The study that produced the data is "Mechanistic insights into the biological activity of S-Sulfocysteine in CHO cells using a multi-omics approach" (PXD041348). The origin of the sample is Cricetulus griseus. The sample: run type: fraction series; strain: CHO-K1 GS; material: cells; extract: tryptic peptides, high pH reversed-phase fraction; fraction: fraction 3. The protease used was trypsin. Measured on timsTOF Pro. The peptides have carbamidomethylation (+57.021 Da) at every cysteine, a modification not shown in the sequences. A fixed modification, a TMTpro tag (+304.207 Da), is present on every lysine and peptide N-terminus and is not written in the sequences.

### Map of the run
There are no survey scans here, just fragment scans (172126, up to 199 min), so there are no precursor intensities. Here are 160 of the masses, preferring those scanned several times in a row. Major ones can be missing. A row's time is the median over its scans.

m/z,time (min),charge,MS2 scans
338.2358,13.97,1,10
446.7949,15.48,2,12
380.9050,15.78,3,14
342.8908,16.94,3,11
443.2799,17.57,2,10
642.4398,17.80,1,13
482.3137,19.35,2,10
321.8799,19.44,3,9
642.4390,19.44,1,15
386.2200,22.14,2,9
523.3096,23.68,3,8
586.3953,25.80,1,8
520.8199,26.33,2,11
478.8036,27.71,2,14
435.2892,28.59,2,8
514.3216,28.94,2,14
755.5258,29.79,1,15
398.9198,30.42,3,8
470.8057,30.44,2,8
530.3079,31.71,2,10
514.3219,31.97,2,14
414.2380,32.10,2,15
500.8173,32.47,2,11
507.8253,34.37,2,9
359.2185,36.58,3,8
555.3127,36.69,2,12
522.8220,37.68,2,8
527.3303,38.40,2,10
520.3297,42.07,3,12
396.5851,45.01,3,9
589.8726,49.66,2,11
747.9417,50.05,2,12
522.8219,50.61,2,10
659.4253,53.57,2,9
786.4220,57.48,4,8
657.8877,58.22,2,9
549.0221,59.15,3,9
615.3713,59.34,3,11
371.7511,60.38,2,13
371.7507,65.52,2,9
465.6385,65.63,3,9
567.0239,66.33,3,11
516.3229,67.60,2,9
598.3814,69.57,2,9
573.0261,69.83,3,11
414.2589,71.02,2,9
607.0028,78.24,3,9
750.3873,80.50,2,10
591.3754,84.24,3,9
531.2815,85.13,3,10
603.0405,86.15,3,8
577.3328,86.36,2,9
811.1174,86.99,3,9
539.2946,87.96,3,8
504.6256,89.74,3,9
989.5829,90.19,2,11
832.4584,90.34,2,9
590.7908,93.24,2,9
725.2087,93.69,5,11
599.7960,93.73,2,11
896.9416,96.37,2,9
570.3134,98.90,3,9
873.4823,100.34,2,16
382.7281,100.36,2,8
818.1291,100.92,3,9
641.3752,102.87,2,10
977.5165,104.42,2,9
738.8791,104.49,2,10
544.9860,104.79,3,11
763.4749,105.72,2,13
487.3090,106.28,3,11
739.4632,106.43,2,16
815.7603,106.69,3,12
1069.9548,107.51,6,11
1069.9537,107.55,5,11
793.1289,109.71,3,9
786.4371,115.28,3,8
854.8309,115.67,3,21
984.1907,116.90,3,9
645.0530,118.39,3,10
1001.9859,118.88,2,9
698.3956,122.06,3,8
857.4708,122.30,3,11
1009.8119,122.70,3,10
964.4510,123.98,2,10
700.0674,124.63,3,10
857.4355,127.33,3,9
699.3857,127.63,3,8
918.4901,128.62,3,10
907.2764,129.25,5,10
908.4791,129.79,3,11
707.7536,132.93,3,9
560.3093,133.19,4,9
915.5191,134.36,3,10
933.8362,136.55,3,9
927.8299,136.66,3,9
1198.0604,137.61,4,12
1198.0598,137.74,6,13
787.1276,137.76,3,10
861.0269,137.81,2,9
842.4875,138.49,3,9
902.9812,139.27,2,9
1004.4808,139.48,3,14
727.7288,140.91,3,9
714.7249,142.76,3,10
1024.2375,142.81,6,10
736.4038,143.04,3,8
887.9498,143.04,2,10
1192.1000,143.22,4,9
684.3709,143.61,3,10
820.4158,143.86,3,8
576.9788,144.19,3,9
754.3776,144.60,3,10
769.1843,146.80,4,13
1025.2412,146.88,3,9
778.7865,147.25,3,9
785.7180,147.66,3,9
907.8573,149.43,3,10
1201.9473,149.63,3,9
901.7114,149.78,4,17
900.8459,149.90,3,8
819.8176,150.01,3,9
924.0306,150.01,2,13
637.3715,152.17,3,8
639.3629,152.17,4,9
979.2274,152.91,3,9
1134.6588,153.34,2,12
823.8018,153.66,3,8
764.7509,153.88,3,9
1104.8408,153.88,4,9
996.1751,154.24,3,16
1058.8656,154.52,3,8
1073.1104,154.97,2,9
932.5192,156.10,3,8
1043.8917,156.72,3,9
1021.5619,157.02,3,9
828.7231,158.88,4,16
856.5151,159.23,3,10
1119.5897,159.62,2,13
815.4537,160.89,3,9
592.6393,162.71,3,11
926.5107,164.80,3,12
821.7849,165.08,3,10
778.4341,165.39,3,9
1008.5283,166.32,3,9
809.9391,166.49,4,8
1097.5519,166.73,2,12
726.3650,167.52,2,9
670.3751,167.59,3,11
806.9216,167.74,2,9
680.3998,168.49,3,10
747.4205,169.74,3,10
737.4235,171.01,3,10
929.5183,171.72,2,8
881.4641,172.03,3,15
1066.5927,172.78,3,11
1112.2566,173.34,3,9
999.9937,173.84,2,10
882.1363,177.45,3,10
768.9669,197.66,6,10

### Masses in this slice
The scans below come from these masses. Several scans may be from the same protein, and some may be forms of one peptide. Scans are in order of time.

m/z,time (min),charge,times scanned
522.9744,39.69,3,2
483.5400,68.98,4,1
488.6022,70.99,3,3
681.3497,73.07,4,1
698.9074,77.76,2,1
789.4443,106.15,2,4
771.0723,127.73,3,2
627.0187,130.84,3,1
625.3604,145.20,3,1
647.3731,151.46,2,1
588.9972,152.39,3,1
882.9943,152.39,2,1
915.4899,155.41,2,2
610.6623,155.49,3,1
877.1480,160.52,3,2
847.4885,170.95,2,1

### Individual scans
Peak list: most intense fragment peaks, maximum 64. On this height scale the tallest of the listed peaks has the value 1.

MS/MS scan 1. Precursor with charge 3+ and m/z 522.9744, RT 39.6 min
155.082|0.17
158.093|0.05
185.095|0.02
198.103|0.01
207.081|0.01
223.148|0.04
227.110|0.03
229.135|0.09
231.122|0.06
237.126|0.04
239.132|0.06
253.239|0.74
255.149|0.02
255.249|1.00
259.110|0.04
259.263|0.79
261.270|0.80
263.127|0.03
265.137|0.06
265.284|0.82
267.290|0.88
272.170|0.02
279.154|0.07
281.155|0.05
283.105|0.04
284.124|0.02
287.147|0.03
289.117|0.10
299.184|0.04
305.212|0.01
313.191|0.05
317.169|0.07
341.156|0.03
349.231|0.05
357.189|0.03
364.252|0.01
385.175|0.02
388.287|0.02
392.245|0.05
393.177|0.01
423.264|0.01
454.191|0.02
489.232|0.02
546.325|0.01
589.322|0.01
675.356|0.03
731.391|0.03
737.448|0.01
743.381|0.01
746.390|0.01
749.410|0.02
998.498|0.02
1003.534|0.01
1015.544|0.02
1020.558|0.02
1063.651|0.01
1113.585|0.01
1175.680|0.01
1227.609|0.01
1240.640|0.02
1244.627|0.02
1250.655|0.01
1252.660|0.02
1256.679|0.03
ID: unidentified

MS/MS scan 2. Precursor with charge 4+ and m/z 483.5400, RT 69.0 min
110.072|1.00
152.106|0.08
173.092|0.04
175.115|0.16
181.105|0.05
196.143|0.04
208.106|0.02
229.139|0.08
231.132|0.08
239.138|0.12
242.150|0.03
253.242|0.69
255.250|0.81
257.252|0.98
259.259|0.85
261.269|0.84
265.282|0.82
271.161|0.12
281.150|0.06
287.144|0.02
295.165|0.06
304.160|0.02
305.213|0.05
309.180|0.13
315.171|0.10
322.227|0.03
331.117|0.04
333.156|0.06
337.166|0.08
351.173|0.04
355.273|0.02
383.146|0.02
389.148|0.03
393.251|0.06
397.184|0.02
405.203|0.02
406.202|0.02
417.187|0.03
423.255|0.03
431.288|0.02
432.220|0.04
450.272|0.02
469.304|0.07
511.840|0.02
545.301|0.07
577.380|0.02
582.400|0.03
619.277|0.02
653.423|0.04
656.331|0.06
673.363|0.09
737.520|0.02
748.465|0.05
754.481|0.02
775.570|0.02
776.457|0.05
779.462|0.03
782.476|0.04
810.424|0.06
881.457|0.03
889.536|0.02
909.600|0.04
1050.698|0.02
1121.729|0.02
ID: KAEIAHQLQER
Reliability: very strong
Protein: Mitochondrial inner membrane protein OXA1L (Oxa1l, G3HRC8)
Annotation: 110.072: immonium H, 304.160: y2, 305.213: cleaved tag, 432.220: y3, 469.304: b3^2, 545.301: y4, 656.331: y5-NH3, 673.363: y5, 737.520: b1, 810.424: y6, 881.457: y7, 909.600: a3, 1050.698: b4, 1121.729: b5

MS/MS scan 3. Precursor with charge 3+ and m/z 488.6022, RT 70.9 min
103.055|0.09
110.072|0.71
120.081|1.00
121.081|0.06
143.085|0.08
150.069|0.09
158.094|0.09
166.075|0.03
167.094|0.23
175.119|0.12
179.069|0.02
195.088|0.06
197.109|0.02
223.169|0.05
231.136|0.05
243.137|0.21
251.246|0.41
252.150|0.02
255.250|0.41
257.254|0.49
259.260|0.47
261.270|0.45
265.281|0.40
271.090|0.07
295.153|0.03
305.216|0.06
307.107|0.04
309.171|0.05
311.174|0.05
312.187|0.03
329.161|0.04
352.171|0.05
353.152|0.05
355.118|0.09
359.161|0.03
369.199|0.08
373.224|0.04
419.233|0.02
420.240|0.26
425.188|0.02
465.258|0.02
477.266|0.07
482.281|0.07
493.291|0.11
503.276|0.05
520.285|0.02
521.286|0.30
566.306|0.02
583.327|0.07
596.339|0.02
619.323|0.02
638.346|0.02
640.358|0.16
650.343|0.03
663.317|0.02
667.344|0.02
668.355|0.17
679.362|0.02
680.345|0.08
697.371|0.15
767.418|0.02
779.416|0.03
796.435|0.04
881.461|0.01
ID: DTFVNTIGHR
Reliability: very strong
Protein: Enoyl-CoA delta isomerase 1, mitochondrial (Eci1, A0A9J7JXD7)
Annotation: 110.072: immonium H, 120.081: immonium F, 158.094: y1-NH3, 175.119: y1, 195.088: int. GH, 295.153: y2-NH3, 352.171: y3-NH3, 369.199: y3, 420.240: b1, 465.258: y4-NH3, 482.281: y4, 493.291: a2, 503.276: b2-H2O, 521.286: b2, 566.306: y5-NH3, 583.327: y5, 640.358: a3, 650.343: b3-H2O, 668.355: b3, 679.362: y6-H2O, 680.345: y6-NH3, 697.371: y6, 767.418: b4, 779.416: y7-NH3, 796.435: y7, 881.461: b5

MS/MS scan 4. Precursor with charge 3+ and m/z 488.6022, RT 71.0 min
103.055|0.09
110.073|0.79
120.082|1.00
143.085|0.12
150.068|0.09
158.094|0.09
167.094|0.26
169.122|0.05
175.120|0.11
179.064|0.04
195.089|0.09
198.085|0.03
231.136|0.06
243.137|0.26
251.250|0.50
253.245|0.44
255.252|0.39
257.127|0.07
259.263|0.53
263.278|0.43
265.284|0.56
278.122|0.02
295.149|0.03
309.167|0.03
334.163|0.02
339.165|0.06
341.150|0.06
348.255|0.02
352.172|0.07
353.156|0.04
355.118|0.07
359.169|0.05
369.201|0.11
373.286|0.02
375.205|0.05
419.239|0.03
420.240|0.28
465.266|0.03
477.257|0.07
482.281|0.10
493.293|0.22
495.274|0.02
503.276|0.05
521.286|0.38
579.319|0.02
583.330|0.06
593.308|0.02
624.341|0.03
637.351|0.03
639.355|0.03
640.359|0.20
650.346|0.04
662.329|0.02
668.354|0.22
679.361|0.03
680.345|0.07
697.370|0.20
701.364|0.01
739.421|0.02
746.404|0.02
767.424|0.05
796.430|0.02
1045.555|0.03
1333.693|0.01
Same precursor as scan 3 and at about the same time. Shared peaks include that scan's b3, b4, y1, y3, y4, y5, y6 and y7.
ID: DTFVNTIGHR
Reliability: very strong
Protein: Enoyl-CoA delta isomerase 1, mitochondrial (Eci1, A0A9J7JXD7)
Annotation: 110.073: immonium H, 120.082: immonium F, 158.094: y1-NH3, 167.094: int. GH-CO, 175.120: y1, 195.089: int. GH, 295.149: y2-NH3, 352.172: y3-NH3, 369.201: y3, 420.240: b1, 482.281: y4, 493.293: a2, 503.276: b2-H2O, 521.286: b2, 583.330: y5, 640.359: a3, 650.346: b3-H2O, 668.354: b3, 679.361: y6-H2O, 680.345: y6-NH3, 697.370: y6, 767.424: b4, 796.430: y7

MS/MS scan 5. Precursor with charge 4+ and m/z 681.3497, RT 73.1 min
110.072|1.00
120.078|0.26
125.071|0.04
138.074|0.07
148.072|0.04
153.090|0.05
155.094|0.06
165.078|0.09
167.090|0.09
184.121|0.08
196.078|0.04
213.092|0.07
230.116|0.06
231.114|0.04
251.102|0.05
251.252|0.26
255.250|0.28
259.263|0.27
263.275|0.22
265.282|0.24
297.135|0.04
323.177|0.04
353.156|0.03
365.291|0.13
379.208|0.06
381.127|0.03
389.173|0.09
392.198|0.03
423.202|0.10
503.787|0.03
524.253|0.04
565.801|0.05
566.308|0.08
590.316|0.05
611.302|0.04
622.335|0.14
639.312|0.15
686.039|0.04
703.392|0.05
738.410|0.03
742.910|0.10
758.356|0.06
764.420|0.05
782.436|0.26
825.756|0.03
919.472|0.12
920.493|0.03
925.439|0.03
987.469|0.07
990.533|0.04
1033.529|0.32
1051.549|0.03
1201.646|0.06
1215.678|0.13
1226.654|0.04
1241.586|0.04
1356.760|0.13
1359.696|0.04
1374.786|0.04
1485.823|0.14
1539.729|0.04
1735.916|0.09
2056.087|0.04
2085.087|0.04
ID: QTFTHNPLLQHNPNHPPNTPN
Reliability: strong
Protein: Mitochondrial inner membrane protein OXA1L (Oxa1l, G3HRC8)
Annotation: 110.072: immonium H, 120.078: immonium F, 230.116: y2, 353.156: int. THN, 379.208: int. LQH, 524.253: y5-H2O, 565.801: b7^2, 622.335: b8^2, 639.312: y6, 703.392: int. PLLQHN, 742.910: b10^2, 758.356: y7-H2O, 764.420: b4-H2O, 782.436: b4, 987.469: y9, 1033.529: b6, 1226.654: b8-NH3, 1356.760: b9, 1735.916: b12

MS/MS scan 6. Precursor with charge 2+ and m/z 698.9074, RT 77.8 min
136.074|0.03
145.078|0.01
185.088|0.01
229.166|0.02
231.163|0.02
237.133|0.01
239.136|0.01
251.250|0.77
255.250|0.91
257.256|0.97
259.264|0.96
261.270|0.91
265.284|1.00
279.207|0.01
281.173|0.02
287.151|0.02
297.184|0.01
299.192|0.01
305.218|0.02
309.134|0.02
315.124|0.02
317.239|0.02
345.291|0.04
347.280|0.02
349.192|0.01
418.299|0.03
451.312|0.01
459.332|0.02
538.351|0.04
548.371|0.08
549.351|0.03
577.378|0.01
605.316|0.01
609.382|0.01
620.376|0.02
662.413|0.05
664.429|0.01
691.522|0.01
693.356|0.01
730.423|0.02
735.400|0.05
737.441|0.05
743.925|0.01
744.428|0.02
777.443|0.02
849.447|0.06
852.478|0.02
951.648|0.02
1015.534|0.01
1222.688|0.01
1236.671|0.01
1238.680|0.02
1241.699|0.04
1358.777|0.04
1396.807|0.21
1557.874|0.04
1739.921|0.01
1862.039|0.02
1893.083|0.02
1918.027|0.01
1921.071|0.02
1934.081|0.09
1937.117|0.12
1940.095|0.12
ID: IMADNPK
Reliability: strong
Protein: Enoyl-CoA delta isomerase 1, mitochondrial (Eci1, A0A9J7JXD7)
Annotation: 418.299: b1, 451.312: y1, 548.371: y2, 620.376: b3, 662.413: y3, 735.400: b4, 777.443: y4, 849.447: b5, 1396.807: prec
Probable second peptide in the scan: KLTEYDQASK, 3+, precursor 699.08. Ions: 538.351: y2, 852.478: y5, 951.648: b3, 1015.534: y6, 1358.777: b6, 1557.874: b8

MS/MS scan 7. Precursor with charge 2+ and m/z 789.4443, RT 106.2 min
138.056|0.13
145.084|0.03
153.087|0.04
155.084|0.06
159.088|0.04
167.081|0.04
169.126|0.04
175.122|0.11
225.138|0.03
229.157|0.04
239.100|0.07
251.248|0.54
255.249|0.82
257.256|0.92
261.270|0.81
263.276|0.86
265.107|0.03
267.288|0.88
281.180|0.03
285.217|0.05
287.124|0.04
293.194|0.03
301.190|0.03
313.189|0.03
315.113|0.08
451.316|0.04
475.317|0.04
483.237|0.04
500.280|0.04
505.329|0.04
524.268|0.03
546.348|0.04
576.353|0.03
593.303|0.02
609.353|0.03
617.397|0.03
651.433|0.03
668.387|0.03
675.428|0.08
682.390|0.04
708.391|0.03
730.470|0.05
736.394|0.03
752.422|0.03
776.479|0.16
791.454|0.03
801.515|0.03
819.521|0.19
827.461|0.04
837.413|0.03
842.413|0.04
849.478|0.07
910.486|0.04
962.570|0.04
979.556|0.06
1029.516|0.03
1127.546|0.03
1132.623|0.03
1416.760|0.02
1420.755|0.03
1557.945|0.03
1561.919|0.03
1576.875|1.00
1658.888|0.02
ID: unidentified
Seems to contain ions of: GCITIIGGGDTATCCAK, 3+, precursor 788.40. Ions: 682.390: y3, 736.394: b4, 842.413: y4, 849.478: b5, 962.570: b6

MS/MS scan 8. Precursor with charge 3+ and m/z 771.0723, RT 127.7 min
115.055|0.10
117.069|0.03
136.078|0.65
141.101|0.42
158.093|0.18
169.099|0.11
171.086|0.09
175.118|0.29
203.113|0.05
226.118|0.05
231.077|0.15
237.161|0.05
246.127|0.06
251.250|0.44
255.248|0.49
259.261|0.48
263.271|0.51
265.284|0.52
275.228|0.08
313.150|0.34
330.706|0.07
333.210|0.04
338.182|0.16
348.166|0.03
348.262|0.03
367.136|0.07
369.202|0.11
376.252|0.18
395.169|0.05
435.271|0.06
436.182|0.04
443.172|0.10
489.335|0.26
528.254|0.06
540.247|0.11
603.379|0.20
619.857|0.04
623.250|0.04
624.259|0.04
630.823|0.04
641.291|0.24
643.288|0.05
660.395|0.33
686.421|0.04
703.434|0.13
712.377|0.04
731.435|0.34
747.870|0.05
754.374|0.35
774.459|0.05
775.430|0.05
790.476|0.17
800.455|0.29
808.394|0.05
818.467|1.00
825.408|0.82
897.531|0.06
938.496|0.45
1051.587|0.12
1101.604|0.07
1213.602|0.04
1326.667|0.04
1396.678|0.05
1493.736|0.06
ID: AINGASPAGGCLIALTSDYR
Reliability: very strong
Protein: Enoyl-CoA delta isomerase 1, mitochondrial (Eci1, A0A9J7JXD7)
Annotation: 136.078: immonium Y, 158.093: y1-NH3, 175.118: y1, 226.118: int. PAG, 313.150: int. GASP, 338.182: y2, 348.262: a1, 376.252: b1, 436.182: y3-NH3, 443.172: int. PAGGC, 489.335: b2, 540.247: y4, 603.379: b3, 624.259: y5-NH3, 641.291: y5, 660.395: b4, 731.435: b5, 754.374: y6, 790.476: a6, 800.455: b6-H2O, 808.394: y7-NH3, 818.467: b6, 825.408: y7, 938.496: y8, 1051.587: y9, 1396.678: y13, 1493.736: y14

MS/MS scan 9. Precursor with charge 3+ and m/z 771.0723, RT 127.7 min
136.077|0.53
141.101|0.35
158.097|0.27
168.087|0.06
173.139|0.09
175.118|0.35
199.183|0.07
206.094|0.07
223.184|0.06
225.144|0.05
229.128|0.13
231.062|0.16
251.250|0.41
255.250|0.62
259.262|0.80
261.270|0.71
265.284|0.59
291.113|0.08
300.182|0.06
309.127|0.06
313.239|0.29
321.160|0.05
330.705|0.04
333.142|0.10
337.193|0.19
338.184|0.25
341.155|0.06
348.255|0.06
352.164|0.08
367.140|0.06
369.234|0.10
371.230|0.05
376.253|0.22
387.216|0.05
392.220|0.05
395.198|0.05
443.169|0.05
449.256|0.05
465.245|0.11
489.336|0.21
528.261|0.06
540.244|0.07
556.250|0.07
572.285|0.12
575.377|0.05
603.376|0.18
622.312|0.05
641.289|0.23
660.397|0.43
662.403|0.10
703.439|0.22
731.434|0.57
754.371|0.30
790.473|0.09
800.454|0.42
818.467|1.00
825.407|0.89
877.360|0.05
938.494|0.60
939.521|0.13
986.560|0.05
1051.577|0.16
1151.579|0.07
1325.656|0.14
Same precursor as scan 8 and at about the same time. Recurring here: scan 8's y1, y2, y4, y5, y6, y7, y8 and y9.
ID: AINGASPAGGCLIALTSDYR
Reliability: very strong
Protein: Enoyl-CoA delta isomerase 1, mitochondrial (Eci1, A0A9J7JXD7)
Annotation: 136.077: immonium Y, 175.118: y1, 321.160: y2-NH3, 338.184: y2, 348.255: a1, 376.253: b1, 443.169: int. PAGGC, 489.336: b2, 540.244: y4, 575.377: a3, 603.376: b3, 641.289: y5, 660.397: b4, 703.439: a5, 731.434: b5, 754.371: y6, 790.473: a6, 800.454: b6-H2O, 818.467: b6, 825.407: y7, 938.494: y8, 986.560: b8, 1051.577: y9, 1325.656: y12

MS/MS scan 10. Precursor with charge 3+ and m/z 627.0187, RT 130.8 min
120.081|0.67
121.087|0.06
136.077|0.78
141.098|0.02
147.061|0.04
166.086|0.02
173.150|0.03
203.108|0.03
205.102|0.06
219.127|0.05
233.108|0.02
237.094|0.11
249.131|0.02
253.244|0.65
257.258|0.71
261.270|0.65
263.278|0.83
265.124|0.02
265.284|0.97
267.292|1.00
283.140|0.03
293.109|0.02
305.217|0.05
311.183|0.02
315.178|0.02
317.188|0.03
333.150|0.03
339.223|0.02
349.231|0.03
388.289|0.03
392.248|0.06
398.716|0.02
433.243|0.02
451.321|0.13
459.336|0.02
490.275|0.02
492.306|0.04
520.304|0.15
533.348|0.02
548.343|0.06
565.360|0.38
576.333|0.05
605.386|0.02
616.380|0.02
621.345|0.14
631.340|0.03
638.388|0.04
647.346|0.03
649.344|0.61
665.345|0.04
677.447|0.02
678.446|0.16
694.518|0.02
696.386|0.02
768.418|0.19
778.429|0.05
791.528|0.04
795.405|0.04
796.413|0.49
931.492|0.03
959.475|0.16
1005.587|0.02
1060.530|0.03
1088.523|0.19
ID: SQEFYELLNK
Reliability: very strong
Protein: Iodotyrosine deiodinase 1 (Iyd, G3GU08)
Annotation: 120.081: immonium F, 136.077: immonium Y, 392.248: b1, 451.321: y1, 492.306: a2, 520.304: b2, 565.360: y2, 621.345: prec-NH3^3, 631.340: b3-H2O, 649.344: b3, 678.446: y3, 768.418: a4, 791.528: y4, 796.413: b4, 959.475: b5, 1060.530: a6, 1088.523: b6

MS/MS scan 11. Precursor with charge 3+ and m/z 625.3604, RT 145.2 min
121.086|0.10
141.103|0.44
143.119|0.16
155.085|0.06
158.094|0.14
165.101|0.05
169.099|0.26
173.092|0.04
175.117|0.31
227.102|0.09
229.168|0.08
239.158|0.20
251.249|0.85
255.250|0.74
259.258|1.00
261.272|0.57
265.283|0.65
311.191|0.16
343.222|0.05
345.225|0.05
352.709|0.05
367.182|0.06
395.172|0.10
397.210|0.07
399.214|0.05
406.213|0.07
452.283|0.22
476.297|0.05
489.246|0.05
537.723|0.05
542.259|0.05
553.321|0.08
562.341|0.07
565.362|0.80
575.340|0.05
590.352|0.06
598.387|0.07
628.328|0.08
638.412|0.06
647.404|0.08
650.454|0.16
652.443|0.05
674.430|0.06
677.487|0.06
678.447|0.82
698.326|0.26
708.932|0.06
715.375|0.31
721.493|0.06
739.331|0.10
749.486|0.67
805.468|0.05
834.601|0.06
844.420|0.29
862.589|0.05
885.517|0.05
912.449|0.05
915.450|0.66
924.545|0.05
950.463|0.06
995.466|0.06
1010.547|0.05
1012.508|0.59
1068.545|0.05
ID: FLLALPAESGPEAVR
Reliability: very strong
Protein: Chromodomain-helicase-DNA-binding protein 1-like (Chd1l, A0A9J7F510)
Annotation: 158.094: y1-NH3, 175.117: y1, 345.225: y3, 397.210: int. PEAV, 452.283: b1, 565.362: b2, 650.454: a3, 678.447: b3, 715.375: y7, 721.493: a4, 749.486: b4, 844.420: y8, 862.589: b5, 915.450: y9, 995.466: y10-NH3, 1012.508: y10

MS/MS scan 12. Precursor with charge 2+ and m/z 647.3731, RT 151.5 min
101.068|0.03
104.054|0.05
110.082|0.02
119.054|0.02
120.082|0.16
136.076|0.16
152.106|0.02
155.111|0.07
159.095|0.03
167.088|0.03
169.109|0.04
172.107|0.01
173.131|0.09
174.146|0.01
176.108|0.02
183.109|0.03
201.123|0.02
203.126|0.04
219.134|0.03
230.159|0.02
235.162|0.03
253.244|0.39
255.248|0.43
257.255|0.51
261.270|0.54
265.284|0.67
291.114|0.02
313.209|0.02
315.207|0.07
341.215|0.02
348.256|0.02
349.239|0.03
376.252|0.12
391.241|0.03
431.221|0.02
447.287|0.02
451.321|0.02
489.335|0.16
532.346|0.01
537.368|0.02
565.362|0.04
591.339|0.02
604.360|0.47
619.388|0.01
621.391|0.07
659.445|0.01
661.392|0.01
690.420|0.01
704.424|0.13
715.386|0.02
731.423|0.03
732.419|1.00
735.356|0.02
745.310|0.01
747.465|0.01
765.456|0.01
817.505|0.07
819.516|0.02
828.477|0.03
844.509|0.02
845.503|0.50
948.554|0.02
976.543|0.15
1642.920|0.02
ID: ALDQIMVTV
Reliability: very strong
Protein: Iodotyrosine deiodinase 1 (Iyd, G3GU08)
Annotation: 104.054: immonium M, 201.123: y2-H2O, 219.134: y2, 348.256: a1, 376.252: b1, 489.335: b2, 604.360: b3, 704.424: a4, 715.386: b4-NH3, 732.419: b4, 817.505: a5, 828.477: b5-NH3, 845.503: b5, 948.554: a6, 976.543: b6

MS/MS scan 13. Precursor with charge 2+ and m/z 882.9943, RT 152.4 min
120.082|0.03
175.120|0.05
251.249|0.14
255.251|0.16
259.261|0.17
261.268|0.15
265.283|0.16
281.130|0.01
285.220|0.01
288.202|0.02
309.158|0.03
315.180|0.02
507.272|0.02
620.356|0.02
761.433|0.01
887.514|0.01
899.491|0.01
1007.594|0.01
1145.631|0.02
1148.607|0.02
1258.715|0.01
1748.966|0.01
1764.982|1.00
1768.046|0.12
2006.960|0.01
ID: SDLPGIFSAGLDLR
Reliability: strong
Protein: Enoyl-CoA delta isomerase 1, mitochondrial (Eci1, A0A9J7JXD7)
Annotation: 120.082: immonium F, 175.120: y1, 288.202: y2, 507.272: b2, 620.356: b3, 887.514: b6, 1145.631: y11, 1258.715: y12, 1764.982: prec

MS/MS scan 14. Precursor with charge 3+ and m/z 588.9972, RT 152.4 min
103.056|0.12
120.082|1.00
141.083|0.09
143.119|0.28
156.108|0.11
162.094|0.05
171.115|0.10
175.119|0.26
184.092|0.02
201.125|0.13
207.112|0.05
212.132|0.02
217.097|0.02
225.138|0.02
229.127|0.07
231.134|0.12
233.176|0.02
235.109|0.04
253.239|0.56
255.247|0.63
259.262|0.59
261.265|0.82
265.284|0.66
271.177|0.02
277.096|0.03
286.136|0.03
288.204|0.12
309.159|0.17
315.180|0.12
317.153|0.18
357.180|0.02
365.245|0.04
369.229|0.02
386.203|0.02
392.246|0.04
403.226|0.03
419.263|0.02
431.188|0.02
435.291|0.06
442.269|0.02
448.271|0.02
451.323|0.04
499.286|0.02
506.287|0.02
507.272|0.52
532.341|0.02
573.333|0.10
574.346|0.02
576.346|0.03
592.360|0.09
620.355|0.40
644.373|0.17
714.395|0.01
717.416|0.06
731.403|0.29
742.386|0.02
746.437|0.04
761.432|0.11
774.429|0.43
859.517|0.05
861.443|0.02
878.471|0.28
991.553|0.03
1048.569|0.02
The same neutral mass as scan 13, in a different charge state and at about the same time. The peaks in common include scan 13's b2, b3, y1 and y2.
ID: SDLPGIFSAGLDLR
Reliability: very strong
Protein: Enoyl-CoA delta isomerase 1, mitochondrial (Eci1, A0A9J7JXD7)
Annotation: 120.082: immonium F, 175.119: y1, 207.112: int. FS-CO, 217.097: int. FS-H2O, 235.109: int. FS, 271.177: y2-NH3, 288.204: y2, 386.203: y3-NH3, 392.246: b1, 403.226: y3, 499.286: y4-NH3, 507.272: b2, 573.333: y5, 592.360: a3, 620.355: b3, 644.373: y6, 717.416: b4, 731.403: y7, 746.437: a5, 774.429: b5, 861.443: y8-NH3, 878.471: y8, 991.553: y9, 1048.569: y10

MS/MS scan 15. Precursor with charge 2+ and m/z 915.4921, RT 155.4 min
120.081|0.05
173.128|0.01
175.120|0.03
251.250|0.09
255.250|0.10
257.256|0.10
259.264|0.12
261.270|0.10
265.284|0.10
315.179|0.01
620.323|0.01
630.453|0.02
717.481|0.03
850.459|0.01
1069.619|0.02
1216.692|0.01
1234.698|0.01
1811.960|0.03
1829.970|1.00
ID: EADIQNFVSFISR
Reliability: weak
Protein: Enoyl-CoA delta isomerase 1, mitochondrial (Eci1, A0A9J7JXD7), if the peptide is right
Annotation: 120.081: immonium F, 175.120: y1, 620.323: b3, 1829.970: prec

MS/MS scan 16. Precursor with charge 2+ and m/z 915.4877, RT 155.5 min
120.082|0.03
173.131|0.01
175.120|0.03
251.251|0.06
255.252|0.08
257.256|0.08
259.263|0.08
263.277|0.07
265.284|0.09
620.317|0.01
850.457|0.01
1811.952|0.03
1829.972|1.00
ID: EADIQNFVSFISR
Reliability: weak
Protein: Enoyl-CoA delta isomerase 1, mitochondrial (Eci1, A0A9J7JXD7), if the peptide is right
Annotation: 120.082: immonium F, 175.120: y1, 620.317: b3, 1829.972: prec

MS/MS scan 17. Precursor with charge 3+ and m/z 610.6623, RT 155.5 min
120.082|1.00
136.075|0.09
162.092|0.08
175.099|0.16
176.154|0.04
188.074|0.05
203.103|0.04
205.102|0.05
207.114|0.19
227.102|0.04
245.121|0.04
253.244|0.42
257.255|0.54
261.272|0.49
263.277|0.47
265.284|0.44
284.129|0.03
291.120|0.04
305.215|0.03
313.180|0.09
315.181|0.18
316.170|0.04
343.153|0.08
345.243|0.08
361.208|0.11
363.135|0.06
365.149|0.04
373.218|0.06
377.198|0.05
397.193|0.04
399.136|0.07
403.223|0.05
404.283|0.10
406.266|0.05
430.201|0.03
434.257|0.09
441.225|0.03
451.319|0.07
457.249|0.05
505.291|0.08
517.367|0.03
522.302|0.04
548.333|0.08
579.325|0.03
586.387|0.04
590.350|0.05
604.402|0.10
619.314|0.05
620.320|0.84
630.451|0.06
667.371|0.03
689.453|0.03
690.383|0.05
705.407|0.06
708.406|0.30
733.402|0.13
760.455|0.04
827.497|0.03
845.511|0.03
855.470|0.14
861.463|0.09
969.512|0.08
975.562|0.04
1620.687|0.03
ID: EADIQNFVSFISR
Reliability: very strong
Protein: Enoyl-CoA delta isomerase 1, mitochondrial (Eci1, A0A9J7JXD7)
Annotation: 120.082: immonium F, 245.121: y2-NH3, 305.215: cleaved tag, 406.266: a1, 434.257: b1, 505.291: b2, 522.302: y4, 620.320: b3, 705.407: a4, 708.406: y6, 733.402: b4, 855.470: y7, 861.463: b5, 969.512: y8

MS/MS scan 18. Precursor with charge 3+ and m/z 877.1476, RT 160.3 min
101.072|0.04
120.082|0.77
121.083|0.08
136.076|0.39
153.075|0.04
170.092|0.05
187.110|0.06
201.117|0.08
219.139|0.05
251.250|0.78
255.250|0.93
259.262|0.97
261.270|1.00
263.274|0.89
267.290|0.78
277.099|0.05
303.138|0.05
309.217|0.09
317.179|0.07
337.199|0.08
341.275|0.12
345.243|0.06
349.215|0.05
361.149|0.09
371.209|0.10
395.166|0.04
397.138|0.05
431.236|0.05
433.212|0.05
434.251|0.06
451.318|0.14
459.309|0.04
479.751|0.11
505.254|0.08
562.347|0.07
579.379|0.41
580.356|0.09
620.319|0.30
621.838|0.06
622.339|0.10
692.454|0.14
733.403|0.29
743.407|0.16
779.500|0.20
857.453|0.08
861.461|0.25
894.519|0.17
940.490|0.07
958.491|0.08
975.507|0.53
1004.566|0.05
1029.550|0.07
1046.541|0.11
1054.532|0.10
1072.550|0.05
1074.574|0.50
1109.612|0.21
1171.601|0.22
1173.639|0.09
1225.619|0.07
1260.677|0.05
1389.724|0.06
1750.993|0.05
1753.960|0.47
ID: EADIQNVVSFISQDSIQK
Reliability: very strong
Protein: a variant or close relative of Enoyl-CoA delta isomerase 1, mitochondrial (Eci1, A0A9J7JXD7)
Annotation: 101.072: immonium Q, 120.082: immonium F, 434.251: b1, 451.318: y1, 562.347: y2-NH3, 579.379: y2, 620.319: b3, 692.454: y3, 733.403: b4, 779.500: y4, 861.461: b5, 894.519: y5, 958.491: b6-NH3, 975.507: b6, 1004.566: y6-H2O, 1074.574: b7, 1109.612: y7, 1173.639: b8, 1260.677: b9, 1389.724: b10-H2O

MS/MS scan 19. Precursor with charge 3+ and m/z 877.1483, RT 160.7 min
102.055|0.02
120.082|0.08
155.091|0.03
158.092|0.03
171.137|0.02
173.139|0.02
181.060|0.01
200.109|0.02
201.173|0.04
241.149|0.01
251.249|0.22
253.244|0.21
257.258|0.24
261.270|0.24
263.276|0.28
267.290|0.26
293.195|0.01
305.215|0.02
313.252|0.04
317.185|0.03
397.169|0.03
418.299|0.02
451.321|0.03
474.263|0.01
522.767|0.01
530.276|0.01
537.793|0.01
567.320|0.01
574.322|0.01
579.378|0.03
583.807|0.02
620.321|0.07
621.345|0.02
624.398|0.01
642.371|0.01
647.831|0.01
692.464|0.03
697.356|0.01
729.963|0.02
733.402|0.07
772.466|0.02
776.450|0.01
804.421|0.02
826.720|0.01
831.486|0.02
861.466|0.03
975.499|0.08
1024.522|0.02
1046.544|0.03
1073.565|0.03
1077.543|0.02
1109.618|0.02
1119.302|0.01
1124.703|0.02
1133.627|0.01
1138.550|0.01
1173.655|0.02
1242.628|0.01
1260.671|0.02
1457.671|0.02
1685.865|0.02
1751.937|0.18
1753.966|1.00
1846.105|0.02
The same precursor as scan 18 and at about the same time. Recurring here: that scan's b5, b6, b8, b9, y1, y2, y3 and y7.
ID: EADIQNVVSFISQDSIQK
Reliability: very strong
Protein: a variant or close relative of Enoyl-CoA delta isomerase 1, mitochondrial (Eci1, A0A9J7JXD7)
Annotation: 102.055: immonium E, 120.082: immonium F, 305.215: cleaved tag, 451.321: y1, 579.378: y2, 620.321: b3, 692.464: y3, 733.402: b4, 861.466: b5, 975.499: b6, 1109.618: y7, 1173.655: b8, 1260.671: b9, 1751.937: y13-NH3

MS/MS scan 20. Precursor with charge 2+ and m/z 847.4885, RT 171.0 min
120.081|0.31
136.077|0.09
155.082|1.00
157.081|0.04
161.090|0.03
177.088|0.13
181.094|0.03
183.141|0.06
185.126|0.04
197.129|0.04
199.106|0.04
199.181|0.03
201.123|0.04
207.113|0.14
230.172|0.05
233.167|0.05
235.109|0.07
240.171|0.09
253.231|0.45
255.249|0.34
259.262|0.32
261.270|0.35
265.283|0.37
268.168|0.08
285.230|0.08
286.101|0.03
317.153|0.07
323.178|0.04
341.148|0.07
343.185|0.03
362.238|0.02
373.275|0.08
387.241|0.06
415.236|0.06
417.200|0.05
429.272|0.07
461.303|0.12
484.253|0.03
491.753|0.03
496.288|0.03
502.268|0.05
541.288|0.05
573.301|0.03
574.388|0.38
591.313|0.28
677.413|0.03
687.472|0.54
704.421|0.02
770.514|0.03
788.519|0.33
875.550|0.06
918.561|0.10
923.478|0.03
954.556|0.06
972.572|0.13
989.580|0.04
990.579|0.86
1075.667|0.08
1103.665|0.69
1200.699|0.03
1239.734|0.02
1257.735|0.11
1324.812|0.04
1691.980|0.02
ID: GVILTSDLPGIFSA
Reliability: very strong
Protein: Enoyl-CoA delta isomerase 1, mitochondrial (Eci1, A0A9J7JXD7)
Annotation: 120.081: immonium F, 155.082: int. PG, 177.088: y2, 207.113: int. FS-CO, 235.109: int. FS, 362.238: b1, 415.236: int. PGIF, 417.200: int. LTSD, 461.303: b2, 502.268: int. PGIFS, 573.301: y6-H2O, 574.388: b3, 591.313: y6, 687.472: b4, 770.514: b5-H2O, 788.519: b5, 875.550: b6, 972.572: b7-H2O, 990.579: b7, 1075.667: a8, 1103.665: b8, 1239.734: b10-H2O, 1257.735: b10

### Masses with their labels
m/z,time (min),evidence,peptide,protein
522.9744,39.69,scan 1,unlabelled,-
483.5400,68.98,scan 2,KAEIAHQLQER,Oxa1l
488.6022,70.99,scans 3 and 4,DTFVNTIGHR,Eci1
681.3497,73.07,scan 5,QTFTHNPLLQHNPNHPPNTPN,Oxa1l
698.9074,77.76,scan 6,IMADNPK,Eci1
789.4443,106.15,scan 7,unlabelled,-
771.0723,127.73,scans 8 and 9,AINGASPAGGCLIALTSDYR,Eci1
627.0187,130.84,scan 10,SQEFYELLNK,Iyd
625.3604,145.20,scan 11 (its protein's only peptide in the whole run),FLLALPAESGPEAVR,Chd1l (rests on one peptide)
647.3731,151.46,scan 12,ALDQIMVTV,Iyd
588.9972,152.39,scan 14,SDLPGIFSAGLDLR,Eci1
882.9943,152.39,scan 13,SDLPGIFSAGLDLR,Eci1
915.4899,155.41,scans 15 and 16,EADIQNFVSFISR (uncertain),"Eci1, if the peptide is right"
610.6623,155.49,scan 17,EADIQNFVSFISR,Eci1
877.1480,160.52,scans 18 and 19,EADIQNVVSFISQDSIQK,a variant or close relative of Eci1
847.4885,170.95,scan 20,GVILTSDLPGIFSA,Eci1

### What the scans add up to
- Scans 2 and 5: 2 peptides of Mitochondrial inner membrane protein OXA1L (Oxa1l, G3HRC8). These scans cover residues 367-377 and 395-415 of its 433 residues.
- Scans 3, 4, 6, 8, 9, 13, 14, 17, 18, 19 and 20: 7 peptides of Enoyl-CoA delta isomerase 1, mitochondrial (Eci1, A0A9J7JXD7) or of its close relatives. Scans 15 and 16 may belong here too.
- Scans 10 and 12: 2 peptides of Iodotyrosine deiodinase 1 (Iyd, G3GU08). These scans cover residues 86-95 and 277-285 of its 285 residues.